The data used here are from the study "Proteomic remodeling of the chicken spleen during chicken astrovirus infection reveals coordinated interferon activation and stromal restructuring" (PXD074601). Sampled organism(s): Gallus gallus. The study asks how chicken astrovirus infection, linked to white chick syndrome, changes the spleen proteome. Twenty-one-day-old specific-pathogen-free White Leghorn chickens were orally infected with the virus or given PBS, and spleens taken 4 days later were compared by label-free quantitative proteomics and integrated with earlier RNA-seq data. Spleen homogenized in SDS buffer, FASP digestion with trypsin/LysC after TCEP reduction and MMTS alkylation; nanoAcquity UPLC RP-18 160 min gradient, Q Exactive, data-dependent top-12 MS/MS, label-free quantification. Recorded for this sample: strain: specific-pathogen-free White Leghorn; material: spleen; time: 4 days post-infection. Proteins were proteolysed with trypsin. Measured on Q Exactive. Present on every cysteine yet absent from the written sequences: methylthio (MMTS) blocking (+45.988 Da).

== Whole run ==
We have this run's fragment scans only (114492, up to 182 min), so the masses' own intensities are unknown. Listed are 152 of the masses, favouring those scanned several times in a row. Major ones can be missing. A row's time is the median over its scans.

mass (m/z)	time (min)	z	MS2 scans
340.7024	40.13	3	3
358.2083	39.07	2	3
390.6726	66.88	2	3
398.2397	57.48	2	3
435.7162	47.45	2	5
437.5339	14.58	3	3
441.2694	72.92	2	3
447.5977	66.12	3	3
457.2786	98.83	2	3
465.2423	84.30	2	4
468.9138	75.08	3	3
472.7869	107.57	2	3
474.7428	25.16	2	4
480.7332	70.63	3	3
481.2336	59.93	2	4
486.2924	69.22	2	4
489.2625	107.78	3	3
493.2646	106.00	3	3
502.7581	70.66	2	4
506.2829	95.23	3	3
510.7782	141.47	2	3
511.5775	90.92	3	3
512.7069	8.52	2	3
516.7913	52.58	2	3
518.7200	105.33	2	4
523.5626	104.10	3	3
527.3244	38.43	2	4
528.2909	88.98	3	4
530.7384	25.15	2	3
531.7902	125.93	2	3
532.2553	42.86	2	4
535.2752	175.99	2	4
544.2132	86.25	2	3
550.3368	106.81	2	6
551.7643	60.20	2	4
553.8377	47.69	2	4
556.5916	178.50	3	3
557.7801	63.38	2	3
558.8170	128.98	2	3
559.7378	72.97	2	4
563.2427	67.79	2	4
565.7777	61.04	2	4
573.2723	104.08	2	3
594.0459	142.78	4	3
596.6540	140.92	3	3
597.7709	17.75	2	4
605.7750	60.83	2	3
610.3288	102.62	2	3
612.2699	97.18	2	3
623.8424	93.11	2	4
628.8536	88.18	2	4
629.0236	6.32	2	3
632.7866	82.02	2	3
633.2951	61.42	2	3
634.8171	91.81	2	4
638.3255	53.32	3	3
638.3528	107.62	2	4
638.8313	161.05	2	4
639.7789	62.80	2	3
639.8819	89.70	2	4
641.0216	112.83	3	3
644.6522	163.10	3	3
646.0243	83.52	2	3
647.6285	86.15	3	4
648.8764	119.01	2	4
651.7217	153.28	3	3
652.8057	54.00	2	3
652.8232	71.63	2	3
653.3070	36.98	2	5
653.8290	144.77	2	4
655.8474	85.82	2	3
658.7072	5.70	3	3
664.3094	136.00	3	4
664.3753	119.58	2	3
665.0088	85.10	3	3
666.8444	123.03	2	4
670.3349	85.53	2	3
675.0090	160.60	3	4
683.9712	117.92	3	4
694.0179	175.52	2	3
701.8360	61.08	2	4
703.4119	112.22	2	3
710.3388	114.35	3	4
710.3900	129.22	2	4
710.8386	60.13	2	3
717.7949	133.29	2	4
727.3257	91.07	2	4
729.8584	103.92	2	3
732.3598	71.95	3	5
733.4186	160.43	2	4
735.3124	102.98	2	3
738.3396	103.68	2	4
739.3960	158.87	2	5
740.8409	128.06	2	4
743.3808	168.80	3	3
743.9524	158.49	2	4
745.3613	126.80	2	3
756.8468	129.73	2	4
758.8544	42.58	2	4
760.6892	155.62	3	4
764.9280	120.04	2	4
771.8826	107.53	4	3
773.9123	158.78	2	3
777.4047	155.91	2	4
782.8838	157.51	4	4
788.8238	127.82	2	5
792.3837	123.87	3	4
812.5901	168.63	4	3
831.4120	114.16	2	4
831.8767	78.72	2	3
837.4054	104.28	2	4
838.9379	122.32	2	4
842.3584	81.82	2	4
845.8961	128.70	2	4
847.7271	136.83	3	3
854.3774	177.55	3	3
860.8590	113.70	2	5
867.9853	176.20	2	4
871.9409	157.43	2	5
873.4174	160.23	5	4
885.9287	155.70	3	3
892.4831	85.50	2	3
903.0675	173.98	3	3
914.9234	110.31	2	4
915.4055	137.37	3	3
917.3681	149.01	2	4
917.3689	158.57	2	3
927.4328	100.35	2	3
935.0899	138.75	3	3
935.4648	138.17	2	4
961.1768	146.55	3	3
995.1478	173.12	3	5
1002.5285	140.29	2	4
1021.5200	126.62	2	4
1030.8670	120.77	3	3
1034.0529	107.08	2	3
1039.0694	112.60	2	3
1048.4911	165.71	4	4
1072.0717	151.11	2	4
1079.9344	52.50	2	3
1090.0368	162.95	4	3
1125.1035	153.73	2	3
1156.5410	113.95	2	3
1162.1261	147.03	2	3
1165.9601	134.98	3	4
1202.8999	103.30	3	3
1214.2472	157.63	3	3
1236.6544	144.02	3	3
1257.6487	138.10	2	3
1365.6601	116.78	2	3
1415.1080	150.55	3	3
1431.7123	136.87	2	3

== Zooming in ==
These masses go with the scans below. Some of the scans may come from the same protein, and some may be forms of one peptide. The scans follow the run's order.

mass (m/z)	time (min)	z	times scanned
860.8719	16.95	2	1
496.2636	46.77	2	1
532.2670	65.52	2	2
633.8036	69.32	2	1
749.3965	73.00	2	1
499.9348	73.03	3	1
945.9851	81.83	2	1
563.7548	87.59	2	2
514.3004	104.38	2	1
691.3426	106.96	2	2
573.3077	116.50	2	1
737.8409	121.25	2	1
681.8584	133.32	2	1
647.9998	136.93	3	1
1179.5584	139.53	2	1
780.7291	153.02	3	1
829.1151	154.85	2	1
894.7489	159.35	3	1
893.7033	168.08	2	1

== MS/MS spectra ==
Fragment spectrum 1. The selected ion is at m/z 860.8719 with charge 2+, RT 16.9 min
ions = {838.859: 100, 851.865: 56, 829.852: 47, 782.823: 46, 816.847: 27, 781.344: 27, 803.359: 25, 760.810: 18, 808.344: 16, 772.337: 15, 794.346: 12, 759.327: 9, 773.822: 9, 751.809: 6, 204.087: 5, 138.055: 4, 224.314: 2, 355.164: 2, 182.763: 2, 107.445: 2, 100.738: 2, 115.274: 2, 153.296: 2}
First choice: not identified

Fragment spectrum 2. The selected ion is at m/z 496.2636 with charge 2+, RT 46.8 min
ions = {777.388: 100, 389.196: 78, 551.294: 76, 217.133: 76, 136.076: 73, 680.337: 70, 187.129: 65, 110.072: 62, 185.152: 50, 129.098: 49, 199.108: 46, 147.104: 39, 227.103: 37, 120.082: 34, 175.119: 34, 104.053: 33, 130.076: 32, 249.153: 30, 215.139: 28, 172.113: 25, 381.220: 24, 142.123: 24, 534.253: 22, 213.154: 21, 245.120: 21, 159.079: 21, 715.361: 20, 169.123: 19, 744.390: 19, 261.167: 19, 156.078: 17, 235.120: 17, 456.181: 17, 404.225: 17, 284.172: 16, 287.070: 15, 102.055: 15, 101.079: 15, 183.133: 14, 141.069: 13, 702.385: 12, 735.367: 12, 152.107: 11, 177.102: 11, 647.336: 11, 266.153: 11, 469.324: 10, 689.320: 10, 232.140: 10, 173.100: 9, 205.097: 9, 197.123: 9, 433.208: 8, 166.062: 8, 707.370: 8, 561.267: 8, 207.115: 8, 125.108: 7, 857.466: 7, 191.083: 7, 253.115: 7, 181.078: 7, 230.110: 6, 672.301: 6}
First choice: LTPEFTQR
Posterior probability: 0.99
Protein: Glutathione S-transferase LANCL1 (LANCL1, A0A8V0Y5A9)
Ion assignments: 175.119 y1; 404.225 y3; 551.294 y4; 680.337 y5; 777.388 y6; 389.196 y6^2+; 215.139 b2; 102.055 E immonium; 120.082 F immonium

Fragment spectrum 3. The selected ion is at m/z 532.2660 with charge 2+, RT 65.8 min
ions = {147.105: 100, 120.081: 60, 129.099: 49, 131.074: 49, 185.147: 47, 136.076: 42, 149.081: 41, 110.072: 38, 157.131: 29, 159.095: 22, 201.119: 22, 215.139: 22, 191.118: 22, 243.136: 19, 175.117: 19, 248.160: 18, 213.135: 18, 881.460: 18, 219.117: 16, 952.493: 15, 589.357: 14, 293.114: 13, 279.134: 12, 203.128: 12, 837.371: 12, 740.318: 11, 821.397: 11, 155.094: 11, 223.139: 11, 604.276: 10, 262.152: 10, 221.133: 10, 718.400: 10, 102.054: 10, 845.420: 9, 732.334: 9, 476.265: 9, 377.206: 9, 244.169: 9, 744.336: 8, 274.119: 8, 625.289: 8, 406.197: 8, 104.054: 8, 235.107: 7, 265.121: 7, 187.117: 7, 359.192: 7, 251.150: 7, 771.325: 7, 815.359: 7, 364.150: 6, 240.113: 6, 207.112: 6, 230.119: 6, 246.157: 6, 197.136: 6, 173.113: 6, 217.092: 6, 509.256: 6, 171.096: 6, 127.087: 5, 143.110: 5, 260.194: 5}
First choice: AFLQMDNPK
Posterior probability: 0.55
Protein: Serine/threonine-protein kinase Sgk3 (RCJMB04_16g8, Q5ZJQ4), if the peptide is right
Ion assignments: 244.169 y2; 604.276 y5; 732.334 y6; 845.420 y7; 219.117 b2; 191.118 a2; 104.054 M immonium; 120.081 F immonium

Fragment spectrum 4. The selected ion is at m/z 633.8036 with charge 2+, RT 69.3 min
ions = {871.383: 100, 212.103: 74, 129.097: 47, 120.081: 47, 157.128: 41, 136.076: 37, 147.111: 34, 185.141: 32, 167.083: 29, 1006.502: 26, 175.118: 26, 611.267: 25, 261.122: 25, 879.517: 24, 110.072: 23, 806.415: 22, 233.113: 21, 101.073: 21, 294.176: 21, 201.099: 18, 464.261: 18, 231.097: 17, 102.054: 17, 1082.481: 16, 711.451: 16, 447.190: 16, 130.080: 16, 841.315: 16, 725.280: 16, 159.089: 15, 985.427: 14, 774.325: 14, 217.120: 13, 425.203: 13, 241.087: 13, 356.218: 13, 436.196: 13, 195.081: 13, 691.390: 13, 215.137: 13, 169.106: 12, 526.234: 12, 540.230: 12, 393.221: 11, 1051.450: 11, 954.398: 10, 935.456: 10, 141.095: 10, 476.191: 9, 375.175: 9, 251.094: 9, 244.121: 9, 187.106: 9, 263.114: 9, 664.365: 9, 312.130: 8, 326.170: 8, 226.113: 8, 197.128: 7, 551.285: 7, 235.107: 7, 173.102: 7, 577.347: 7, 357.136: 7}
First choice: ALPNPYADYDK
Posterior probability: 0.99
Protein: Glutathione S-transferase LANCL1 (LANCL1, A0A8V0Y5A9)
Ion assignments: 147.111 y1; 425.203 y3; 540.230 y4; 611.267 y5; 774.325 y6; 871.383 y7; 436.196 y7^2+; 985.427 y8; 1082.481 y9; 447.190 int(PYAD); 725.280 int(PYADYD); 136.076 Y immonium

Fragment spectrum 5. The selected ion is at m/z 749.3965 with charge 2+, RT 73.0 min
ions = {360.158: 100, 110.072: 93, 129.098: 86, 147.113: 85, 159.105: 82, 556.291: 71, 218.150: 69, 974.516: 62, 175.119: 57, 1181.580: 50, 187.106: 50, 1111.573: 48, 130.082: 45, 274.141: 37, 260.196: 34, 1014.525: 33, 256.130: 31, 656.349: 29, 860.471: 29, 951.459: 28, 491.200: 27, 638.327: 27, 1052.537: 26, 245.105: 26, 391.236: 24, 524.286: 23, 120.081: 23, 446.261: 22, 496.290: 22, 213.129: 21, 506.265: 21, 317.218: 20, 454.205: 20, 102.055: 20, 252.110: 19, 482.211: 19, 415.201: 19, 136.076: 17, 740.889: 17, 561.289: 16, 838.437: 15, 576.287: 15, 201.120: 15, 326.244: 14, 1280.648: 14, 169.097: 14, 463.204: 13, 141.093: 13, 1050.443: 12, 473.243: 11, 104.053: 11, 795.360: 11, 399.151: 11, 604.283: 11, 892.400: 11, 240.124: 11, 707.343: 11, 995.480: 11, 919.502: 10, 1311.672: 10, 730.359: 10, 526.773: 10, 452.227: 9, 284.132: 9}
First choice: SVSLHNLSVDEVAK
Posterior probability: 0.99
Protein: NADH dehydrogenase [ubiquinone] 1 alpha subcomplex subunit 2 (NDUFA2, A0A8V0YC52)
Ion assignments: 147.113 y1; 218.150 y2; 317.218 y3; 446.261 y4; 561.289 y5; 860.471 y8; 974.516 y9; 1111.573 y10; 556.291 y10^2+; 656.349 y12^2+; 187.106 b2; 274.141 b3; 524.286 b5; 638.327 b6; 838.437 b8; 1052.537 b10; 526.773 b10^2+; 1181.580 b11; 1280.648 b12; 730.359 y7-17; 169.097 b2-18; 256.130 b3-18; 919.502 b9-18; 496.290 a5; 740.889 parent-17^2+; 252.110 int(HN); 452.227 int(SLHN); 102.055 E immonium; 110.072 H immonium

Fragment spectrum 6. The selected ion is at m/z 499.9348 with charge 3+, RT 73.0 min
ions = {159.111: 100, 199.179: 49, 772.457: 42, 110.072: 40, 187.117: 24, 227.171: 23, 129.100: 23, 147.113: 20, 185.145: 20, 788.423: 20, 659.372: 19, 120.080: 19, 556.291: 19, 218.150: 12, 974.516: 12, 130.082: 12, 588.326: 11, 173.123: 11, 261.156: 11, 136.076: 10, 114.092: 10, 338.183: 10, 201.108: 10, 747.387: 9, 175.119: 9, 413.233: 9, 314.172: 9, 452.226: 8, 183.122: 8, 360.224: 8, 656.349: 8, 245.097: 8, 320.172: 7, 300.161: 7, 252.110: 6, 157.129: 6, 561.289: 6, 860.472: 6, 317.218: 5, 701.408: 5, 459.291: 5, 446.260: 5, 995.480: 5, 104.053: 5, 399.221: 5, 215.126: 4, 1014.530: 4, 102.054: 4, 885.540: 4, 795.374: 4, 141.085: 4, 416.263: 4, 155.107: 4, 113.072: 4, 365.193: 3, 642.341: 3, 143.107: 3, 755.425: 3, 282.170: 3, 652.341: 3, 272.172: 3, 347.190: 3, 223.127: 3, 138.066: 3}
Same neutral mass as scan 5, at another charge and at about the same time. Shared peaks include that scan's y2, y3, y4, y5, y8, y9, y10^2+ and y12^2+.
First choice: SVSLHNLSVDEVAK
Posterior probability: 0.99
Protein: NADH dehydrogenase [ubiquinone] 1 alpha subcomplex subunit 2 (NDUFA2, A0A8V0YC52)
Ion assignments: 147.113 y1; 218.150 y2; 317.218 y3; 159.111 y3^2+; 446.260 y4; 561.289 y5; 747.387 y7; 860.472 y8; 974.516 y9; 556.291 y10^2+; 656.349 y12^2+; 642.341 y6-18; 365.193 y7-18^2+; 320.172 int(SLH-18); 338.183 int(SLH); 452.226 int(SLHN); 102.054 E immonium; 110.072 H immonium

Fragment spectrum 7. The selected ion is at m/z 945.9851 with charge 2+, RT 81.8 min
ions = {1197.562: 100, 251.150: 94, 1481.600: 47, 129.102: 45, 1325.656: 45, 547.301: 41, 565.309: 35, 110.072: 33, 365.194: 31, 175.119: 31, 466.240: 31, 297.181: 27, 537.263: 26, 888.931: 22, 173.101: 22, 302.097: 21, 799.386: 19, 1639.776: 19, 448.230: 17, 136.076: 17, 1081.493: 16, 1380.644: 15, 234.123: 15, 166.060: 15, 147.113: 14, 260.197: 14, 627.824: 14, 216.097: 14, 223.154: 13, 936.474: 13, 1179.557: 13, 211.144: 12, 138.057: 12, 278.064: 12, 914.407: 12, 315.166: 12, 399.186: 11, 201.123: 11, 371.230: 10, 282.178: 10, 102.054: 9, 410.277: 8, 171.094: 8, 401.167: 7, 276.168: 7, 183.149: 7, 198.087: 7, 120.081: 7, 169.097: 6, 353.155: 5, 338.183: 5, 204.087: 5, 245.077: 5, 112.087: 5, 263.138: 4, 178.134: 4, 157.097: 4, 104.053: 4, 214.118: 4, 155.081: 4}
First choice: LHNTVKPSVDYVCQLK isolated at M+1
Posterior probability: 0.99
Protein: Glutathione S-transferase LANCL1 (LANCL1, A0A8V0Y5A9)
Ion assignments: 147.113 y1; 260.197 y2; 799.386 y6; 914.407 y7; 1197.562 y10; 1325.656 y11; 888.931 y15^2+; 251.150 b2; 365.194 b3; 466.240 b4; 565.309 b5; 627.824 b11^2+; 129.102 y1-18; 371.230 y3-17; 1179.557 y10-18; 448.230 b4-18; 547.301 b5-18; 223.154 a2; 936.474 parent-18^2+; 198.087 int(NT-18); 201.123 int(TV); 216.097 int(NT); 263.138 int(YV); 278.064 int(CQ); 315.166 int(NTV); 353.155 int(HNT); 399.186 int(PSVD); 110.072 H immonium; 136.076 Y immonium

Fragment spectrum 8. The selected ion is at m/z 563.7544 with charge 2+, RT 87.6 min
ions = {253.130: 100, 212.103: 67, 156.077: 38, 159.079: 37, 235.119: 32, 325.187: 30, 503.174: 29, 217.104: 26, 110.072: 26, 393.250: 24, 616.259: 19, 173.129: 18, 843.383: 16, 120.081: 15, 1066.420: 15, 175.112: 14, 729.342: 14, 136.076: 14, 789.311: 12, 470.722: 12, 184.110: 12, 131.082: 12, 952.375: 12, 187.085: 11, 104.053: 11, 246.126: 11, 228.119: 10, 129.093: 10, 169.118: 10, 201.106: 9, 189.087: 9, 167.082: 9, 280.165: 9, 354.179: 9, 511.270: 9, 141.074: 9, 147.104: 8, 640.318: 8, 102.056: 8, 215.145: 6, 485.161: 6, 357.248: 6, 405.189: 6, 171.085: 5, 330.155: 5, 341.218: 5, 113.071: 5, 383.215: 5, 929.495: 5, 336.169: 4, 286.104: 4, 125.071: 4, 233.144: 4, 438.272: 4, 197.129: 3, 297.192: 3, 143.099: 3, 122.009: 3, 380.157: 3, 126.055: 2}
First choice: no peptide assigned

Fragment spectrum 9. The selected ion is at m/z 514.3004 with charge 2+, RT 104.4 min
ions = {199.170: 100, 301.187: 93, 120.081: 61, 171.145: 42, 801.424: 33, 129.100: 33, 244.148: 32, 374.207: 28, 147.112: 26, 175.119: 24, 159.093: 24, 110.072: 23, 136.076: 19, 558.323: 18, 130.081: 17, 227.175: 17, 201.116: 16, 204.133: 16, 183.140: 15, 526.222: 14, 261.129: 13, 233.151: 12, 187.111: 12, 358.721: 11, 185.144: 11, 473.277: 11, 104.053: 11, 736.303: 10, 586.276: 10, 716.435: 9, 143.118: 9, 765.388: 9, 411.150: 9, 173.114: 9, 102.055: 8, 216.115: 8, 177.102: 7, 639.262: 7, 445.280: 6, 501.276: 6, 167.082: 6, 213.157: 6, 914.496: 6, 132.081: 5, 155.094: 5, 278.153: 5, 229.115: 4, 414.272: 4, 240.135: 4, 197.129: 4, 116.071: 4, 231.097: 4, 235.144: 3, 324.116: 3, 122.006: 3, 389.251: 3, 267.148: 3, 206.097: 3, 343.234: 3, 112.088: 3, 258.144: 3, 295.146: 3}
First choice: LLGWGSLPGK
Posterior probability: 0.99
Protein: Tubulointerstitial nephritis antigen (TINAG, A0A8V0X465)
Ion assignments: 147.112 y1; 204.133 y2; 301.187 y3; 414.272 y4; 558.323 y6; 801.424 y8; 914.496 y9; 227.175 b2; 240.135 int(GSL-18); 258.144 int(GSL); 159.093 W immonium

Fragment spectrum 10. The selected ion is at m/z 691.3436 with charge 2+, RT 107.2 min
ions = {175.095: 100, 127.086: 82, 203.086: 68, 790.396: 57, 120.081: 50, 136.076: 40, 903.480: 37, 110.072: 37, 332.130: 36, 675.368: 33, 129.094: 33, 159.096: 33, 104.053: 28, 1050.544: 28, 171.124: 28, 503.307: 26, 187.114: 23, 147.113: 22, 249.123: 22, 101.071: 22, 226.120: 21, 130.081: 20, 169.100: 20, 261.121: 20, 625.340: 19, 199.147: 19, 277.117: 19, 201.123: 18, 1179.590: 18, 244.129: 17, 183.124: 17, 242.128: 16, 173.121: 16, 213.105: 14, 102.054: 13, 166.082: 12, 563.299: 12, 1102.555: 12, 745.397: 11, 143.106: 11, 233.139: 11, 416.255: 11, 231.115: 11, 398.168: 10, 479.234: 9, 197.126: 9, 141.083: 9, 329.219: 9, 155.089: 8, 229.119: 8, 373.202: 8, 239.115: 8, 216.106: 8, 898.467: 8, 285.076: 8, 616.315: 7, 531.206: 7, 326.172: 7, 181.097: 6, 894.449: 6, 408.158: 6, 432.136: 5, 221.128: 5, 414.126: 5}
First choice: none found

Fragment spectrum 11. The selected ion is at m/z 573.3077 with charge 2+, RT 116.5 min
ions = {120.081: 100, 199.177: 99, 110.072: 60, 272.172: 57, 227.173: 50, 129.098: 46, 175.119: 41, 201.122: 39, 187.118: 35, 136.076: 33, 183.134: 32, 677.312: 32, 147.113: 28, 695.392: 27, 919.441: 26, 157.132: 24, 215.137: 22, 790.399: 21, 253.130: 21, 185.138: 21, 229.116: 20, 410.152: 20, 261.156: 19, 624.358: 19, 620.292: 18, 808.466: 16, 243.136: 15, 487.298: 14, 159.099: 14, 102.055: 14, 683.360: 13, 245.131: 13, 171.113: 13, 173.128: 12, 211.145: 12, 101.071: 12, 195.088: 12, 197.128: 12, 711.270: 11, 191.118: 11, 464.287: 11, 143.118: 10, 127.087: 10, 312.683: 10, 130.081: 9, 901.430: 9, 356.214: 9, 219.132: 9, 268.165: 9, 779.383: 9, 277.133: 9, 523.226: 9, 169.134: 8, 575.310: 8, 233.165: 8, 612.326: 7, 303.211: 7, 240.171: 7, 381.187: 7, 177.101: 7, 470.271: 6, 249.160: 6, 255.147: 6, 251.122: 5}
First choice: LLELGPICNK
Posterior probability: 0.99
Protein: Aromatic-L-amino-acid decarboxylase (DDC, E1BV90)
Ion assignments: 147.113 y1; 261.156 y2; 410.152 y3; 620.292 y5; 677.312 y6; 790.399 y7; 919.441 y8; 227.173 b2; 901.430 y8-18; 268.165 int(LGP); 102.055 E immonium

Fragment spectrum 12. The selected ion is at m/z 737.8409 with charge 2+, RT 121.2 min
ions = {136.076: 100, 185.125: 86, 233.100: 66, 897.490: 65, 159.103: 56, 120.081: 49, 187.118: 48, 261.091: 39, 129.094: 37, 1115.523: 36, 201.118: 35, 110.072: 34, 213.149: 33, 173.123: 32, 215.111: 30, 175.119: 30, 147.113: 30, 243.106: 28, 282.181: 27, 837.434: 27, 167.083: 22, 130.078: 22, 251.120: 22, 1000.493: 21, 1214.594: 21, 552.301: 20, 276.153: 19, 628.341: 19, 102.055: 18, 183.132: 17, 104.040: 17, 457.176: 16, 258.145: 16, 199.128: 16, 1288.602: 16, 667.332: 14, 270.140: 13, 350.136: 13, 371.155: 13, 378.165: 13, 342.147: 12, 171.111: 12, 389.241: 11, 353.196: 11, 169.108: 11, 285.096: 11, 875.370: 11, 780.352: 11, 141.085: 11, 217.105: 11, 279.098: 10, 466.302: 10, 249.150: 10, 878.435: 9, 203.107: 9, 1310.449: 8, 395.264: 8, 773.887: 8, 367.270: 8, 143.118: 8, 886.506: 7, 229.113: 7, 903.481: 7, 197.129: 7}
First choice: EMVDYVADYLEK
Posterior probability: 0.99
Protein: Aromatic-L-amino-acid decarboxylase (DDC, E1BV90)
Ion assignments: 147.113 y1; 276.153 y2; 389.241 y3; 552.301 y4; 667.332 y5; 837.434 y7; 1000.493 y8; 1115.523 y9; 1214.594 y10; 261.091 b2; 258.145 y2-18; 342.147 b3-18; 457.176 b4-18; 102.055 a1; 233.100 a2; 350.136 int(ADY); 378.165 int(VDY); 136.076 Y immonium

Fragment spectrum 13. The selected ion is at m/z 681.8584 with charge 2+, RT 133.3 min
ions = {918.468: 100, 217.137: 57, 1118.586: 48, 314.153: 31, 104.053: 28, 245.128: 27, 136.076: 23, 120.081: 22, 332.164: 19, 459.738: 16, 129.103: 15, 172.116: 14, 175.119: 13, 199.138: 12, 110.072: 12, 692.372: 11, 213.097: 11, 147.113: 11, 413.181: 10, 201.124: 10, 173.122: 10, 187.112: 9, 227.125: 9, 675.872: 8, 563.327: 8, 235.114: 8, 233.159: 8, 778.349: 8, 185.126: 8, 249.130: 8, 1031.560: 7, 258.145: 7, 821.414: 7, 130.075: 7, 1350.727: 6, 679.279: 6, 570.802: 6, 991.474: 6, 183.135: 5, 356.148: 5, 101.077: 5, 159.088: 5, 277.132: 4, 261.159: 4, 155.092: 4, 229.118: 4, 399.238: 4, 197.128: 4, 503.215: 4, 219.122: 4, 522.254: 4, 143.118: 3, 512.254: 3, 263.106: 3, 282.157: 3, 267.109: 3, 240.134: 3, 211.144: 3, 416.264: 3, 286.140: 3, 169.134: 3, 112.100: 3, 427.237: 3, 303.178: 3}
First choice: MISLPEEFLAGR
Posterior probability: 0.99
Protein: Aromatic-L-amino-acid decarboxylase (DDC, E1BV90)
Ion assignments: 175.119 y1; 303.178 y3; 416.264 y4; 563.327 y5; 692.372 y6; 821.414 y7; 918.468 y8; 459.738 y8^2+; 1031.560 y9; 1118.586 y10; 332.164 b3; 399.238 y4-17; 314.153 b3-18; 427.237 b4-18; 217.137 a2; 201.124 int(IS); 211.144 int(LP); 261.159 int(FL); 356.148 int(PEE); 503.215 int(PEEF); 104.053 M immonium; 120.081 F immonium

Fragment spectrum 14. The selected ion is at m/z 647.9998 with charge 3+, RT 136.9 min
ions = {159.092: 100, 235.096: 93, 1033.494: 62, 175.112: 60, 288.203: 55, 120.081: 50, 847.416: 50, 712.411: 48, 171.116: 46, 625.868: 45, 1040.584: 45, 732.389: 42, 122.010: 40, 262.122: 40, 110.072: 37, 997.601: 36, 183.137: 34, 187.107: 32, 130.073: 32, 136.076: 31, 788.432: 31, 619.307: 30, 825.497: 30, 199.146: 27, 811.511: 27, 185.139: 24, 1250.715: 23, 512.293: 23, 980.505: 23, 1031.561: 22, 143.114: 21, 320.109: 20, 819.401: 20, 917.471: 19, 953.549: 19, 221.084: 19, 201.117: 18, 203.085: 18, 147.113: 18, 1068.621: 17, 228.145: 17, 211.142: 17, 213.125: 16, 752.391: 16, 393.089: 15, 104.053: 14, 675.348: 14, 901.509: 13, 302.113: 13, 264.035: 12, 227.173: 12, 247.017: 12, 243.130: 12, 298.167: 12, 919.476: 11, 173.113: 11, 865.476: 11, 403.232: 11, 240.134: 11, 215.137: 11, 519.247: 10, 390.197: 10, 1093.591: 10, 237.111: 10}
First choice: LGCVSADPLSQLSLSIHR
Posterior probability: 0.90
Protein: Syntrophin beta 1 (SNTB1, Q5ZKZ8)
Ion assignments: 512.293 y4; 712.411 y6; 825.497 y7; 953.549 y8; 1040.584 y9; 1250.715 y11; 625.868 y11^2+; 171.116 b2; 320.109 b3; 110.072 H immonium
Looks chimeric with: CIWDLTDDIR [z=2] - 288.203 y2; 403.232 y3; 619.307 y5; 732.389 y6; 847.416 y7; 1033.494 y8

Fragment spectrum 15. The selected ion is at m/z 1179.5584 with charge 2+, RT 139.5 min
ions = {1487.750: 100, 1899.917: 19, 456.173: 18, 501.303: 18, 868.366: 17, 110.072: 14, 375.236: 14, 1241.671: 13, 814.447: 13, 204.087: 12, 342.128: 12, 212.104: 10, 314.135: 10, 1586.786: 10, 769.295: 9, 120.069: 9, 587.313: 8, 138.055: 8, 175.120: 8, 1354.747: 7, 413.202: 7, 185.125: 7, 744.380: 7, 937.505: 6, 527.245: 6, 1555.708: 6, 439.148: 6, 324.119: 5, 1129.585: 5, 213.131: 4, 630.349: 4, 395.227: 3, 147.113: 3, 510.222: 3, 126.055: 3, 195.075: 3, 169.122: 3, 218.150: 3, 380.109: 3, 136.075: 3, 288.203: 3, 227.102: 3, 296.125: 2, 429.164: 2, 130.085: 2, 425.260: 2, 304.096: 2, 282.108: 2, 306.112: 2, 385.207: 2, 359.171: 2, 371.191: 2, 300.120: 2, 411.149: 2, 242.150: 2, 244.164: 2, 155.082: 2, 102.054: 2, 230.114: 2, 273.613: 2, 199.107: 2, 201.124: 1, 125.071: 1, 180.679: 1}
First choice: none found
Seems to contain ions of: NPEDPSEVPGGFLSDLNPDSLR [z=2] - 175.120 y1; 212.104 b2; 288.203 y2; 375.236 y3; 456.173 b4; 587.313 y5; 769.295 b7; 814.447 y7; 868.366 b8; 1129.585 y10; 1487.750 y14

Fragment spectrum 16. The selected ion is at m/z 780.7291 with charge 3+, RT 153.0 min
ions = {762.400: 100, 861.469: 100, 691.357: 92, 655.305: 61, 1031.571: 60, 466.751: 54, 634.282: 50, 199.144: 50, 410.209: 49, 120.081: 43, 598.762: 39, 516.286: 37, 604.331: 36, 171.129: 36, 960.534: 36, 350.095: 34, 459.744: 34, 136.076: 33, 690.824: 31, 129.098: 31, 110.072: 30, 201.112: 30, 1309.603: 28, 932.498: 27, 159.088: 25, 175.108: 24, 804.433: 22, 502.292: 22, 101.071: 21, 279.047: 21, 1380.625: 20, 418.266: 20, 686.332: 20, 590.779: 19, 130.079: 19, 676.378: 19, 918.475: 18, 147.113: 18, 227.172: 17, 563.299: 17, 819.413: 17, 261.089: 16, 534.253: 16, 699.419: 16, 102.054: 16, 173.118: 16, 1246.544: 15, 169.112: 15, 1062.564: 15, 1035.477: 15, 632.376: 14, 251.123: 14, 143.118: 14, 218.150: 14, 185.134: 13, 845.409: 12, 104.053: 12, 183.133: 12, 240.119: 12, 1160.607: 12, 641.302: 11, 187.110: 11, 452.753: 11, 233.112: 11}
First choice: IPQSHIQQVCEAVVASGESLAK
Posterior probability: 0.99
Protein: Glutathione S-transferase LANCL1 (LANCL1, A0A8V0Y5A9)
Ion assignments: 147.113 y1; 218.150 y2; 418.266 y4; 604.331 y6; 691.357 y7; 762.400 y8; 861.469 y9; 960.534 y10; 1160.607 y12; 563.299 b5; 676.378 b6; 804.433 b7; 932.498 b8; 466.751 b8^2+; 1031.571 b9; 516.286 b9^2+; 590.779 b10^2+; 1309.603 b11; 655.305 b11^2+; 690.824 b12^2+; 199.144 int(VV); 279.047 int(CE); 101.071 Q immonium; 102.054 E immonium; 110.072 H immonium

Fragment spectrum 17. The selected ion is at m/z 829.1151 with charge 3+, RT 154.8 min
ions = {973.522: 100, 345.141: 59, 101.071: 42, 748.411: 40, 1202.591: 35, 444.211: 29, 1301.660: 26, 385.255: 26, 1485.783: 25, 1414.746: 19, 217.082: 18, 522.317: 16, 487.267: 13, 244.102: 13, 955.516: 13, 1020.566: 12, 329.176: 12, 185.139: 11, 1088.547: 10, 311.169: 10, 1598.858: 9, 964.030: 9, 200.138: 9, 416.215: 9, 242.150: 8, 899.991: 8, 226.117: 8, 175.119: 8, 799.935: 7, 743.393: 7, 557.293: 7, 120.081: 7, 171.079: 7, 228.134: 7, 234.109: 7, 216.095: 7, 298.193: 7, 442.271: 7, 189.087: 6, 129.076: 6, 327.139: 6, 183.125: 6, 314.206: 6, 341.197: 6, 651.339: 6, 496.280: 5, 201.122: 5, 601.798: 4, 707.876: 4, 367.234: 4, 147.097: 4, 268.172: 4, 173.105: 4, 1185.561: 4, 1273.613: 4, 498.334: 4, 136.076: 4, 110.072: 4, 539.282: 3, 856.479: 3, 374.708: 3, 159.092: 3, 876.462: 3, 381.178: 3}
First choice: no peptide assigned

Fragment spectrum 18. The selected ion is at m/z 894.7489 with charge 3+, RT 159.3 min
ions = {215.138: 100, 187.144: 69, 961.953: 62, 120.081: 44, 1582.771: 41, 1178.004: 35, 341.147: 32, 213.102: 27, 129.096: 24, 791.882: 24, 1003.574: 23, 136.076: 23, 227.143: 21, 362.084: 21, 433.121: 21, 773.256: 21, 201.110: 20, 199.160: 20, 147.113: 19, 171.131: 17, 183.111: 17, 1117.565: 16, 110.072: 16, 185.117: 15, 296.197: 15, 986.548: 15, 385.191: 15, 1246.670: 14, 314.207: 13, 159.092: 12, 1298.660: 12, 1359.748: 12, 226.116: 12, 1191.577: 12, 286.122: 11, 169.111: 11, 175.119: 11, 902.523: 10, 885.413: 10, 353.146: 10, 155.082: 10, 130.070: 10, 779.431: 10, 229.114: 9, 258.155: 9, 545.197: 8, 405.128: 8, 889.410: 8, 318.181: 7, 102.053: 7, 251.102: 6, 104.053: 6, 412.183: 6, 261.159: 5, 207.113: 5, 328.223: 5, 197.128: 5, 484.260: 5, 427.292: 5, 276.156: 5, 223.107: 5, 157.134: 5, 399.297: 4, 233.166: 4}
First choice: TLIPDCAPQDPESFEDVFKDIEK
Posterior probability: 0.90
Protein: Aromatic-L-amino-acid decarboxylase (DDC, E1BV90)
Ion assignments: 147.113 y1; 276.156 y2; 779.431 y6; 1582.771 y13; 791.882 y13^2+; 961.953 y16^2+; 1178.004 y20^2+; 215.138 b2; 328.223 b3; 130.070 y2-17^2+; 197.128 b2-18; 187.144 a2; 341.147 int(PQD); 362.084 int(PDC); 412.183 int(APQD); 433.121 int(PDCA); 120.081 F immonium

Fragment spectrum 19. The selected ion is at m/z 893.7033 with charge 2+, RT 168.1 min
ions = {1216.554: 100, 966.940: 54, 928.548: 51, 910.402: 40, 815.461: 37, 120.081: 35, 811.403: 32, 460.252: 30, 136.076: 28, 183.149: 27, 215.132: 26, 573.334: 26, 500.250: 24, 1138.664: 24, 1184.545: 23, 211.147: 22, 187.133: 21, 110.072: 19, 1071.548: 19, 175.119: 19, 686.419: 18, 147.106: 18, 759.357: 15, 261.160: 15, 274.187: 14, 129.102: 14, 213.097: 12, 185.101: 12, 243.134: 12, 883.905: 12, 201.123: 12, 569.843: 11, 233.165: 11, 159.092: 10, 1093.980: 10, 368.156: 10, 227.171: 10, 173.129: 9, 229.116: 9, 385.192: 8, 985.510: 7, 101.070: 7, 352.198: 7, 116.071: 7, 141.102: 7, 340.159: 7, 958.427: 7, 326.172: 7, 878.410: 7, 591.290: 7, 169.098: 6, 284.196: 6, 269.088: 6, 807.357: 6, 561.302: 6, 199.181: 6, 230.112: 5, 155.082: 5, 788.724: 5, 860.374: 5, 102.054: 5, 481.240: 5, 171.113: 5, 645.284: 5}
First choice: unidentified

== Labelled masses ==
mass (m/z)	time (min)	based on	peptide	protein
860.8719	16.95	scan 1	unknown	-
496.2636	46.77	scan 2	LTPEFTQR	LANCL1
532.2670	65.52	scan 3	AFLQMDNPK (uncertain)	Serine/threonine-protein kinase Sgk3 (Q5ZJQ4), if the peptide is right
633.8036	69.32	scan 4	ALPNPYADYDK	LANCL1
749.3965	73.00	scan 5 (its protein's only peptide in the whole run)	SVSLHNLSVDEVAK	NDUFA2 (rests on one peptide)
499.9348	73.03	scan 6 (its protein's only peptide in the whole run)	SVSLHNLSVDEVAK	NDUFA2 (rests on one peptide)
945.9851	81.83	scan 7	LHNTVKPSVDYVCQLK isolated at M+1	LANCL1
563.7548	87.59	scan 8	unknown	-
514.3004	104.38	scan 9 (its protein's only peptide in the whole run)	LLGWGSLPGK	TINAG (rests on one peptide)
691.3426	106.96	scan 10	unknown	-
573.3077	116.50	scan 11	LLELGPICNK	DDC
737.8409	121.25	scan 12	EMVDYVADYLEK	DDC
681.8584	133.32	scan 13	MISLPEEFLAGR	DDC
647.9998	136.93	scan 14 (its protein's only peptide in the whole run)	LGCVSADPLSQLSLSIHR	SNTB1 (rests on one peptide)
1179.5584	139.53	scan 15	unknown	-
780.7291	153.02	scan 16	IPQSHIQQVCEAVVASGESLAK	LANCL1
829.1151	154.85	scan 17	unknown	-
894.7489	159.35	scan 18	TLIPDCAPQDPESFEDVFKDIEK	DDC
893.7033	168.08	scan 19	unknown	-

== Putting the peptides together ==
- Scans 2, 4, 7 and 16: 4 peptides of Glutathione S-transferase LANCL1 (LANCL1, A0A8V0Y5A9). These scans cover residues 6-16, 77-84, 223-244 and 289-304 of its 448 residues.
- Scans 11, 12, 13 and 18: 4 peptides of Aromatic-L-amino-acid decarboxylase (DDC, E1BV90). These scans cover residues 12-23, 40-62, 125-136 and 254-263 of its 485 residues.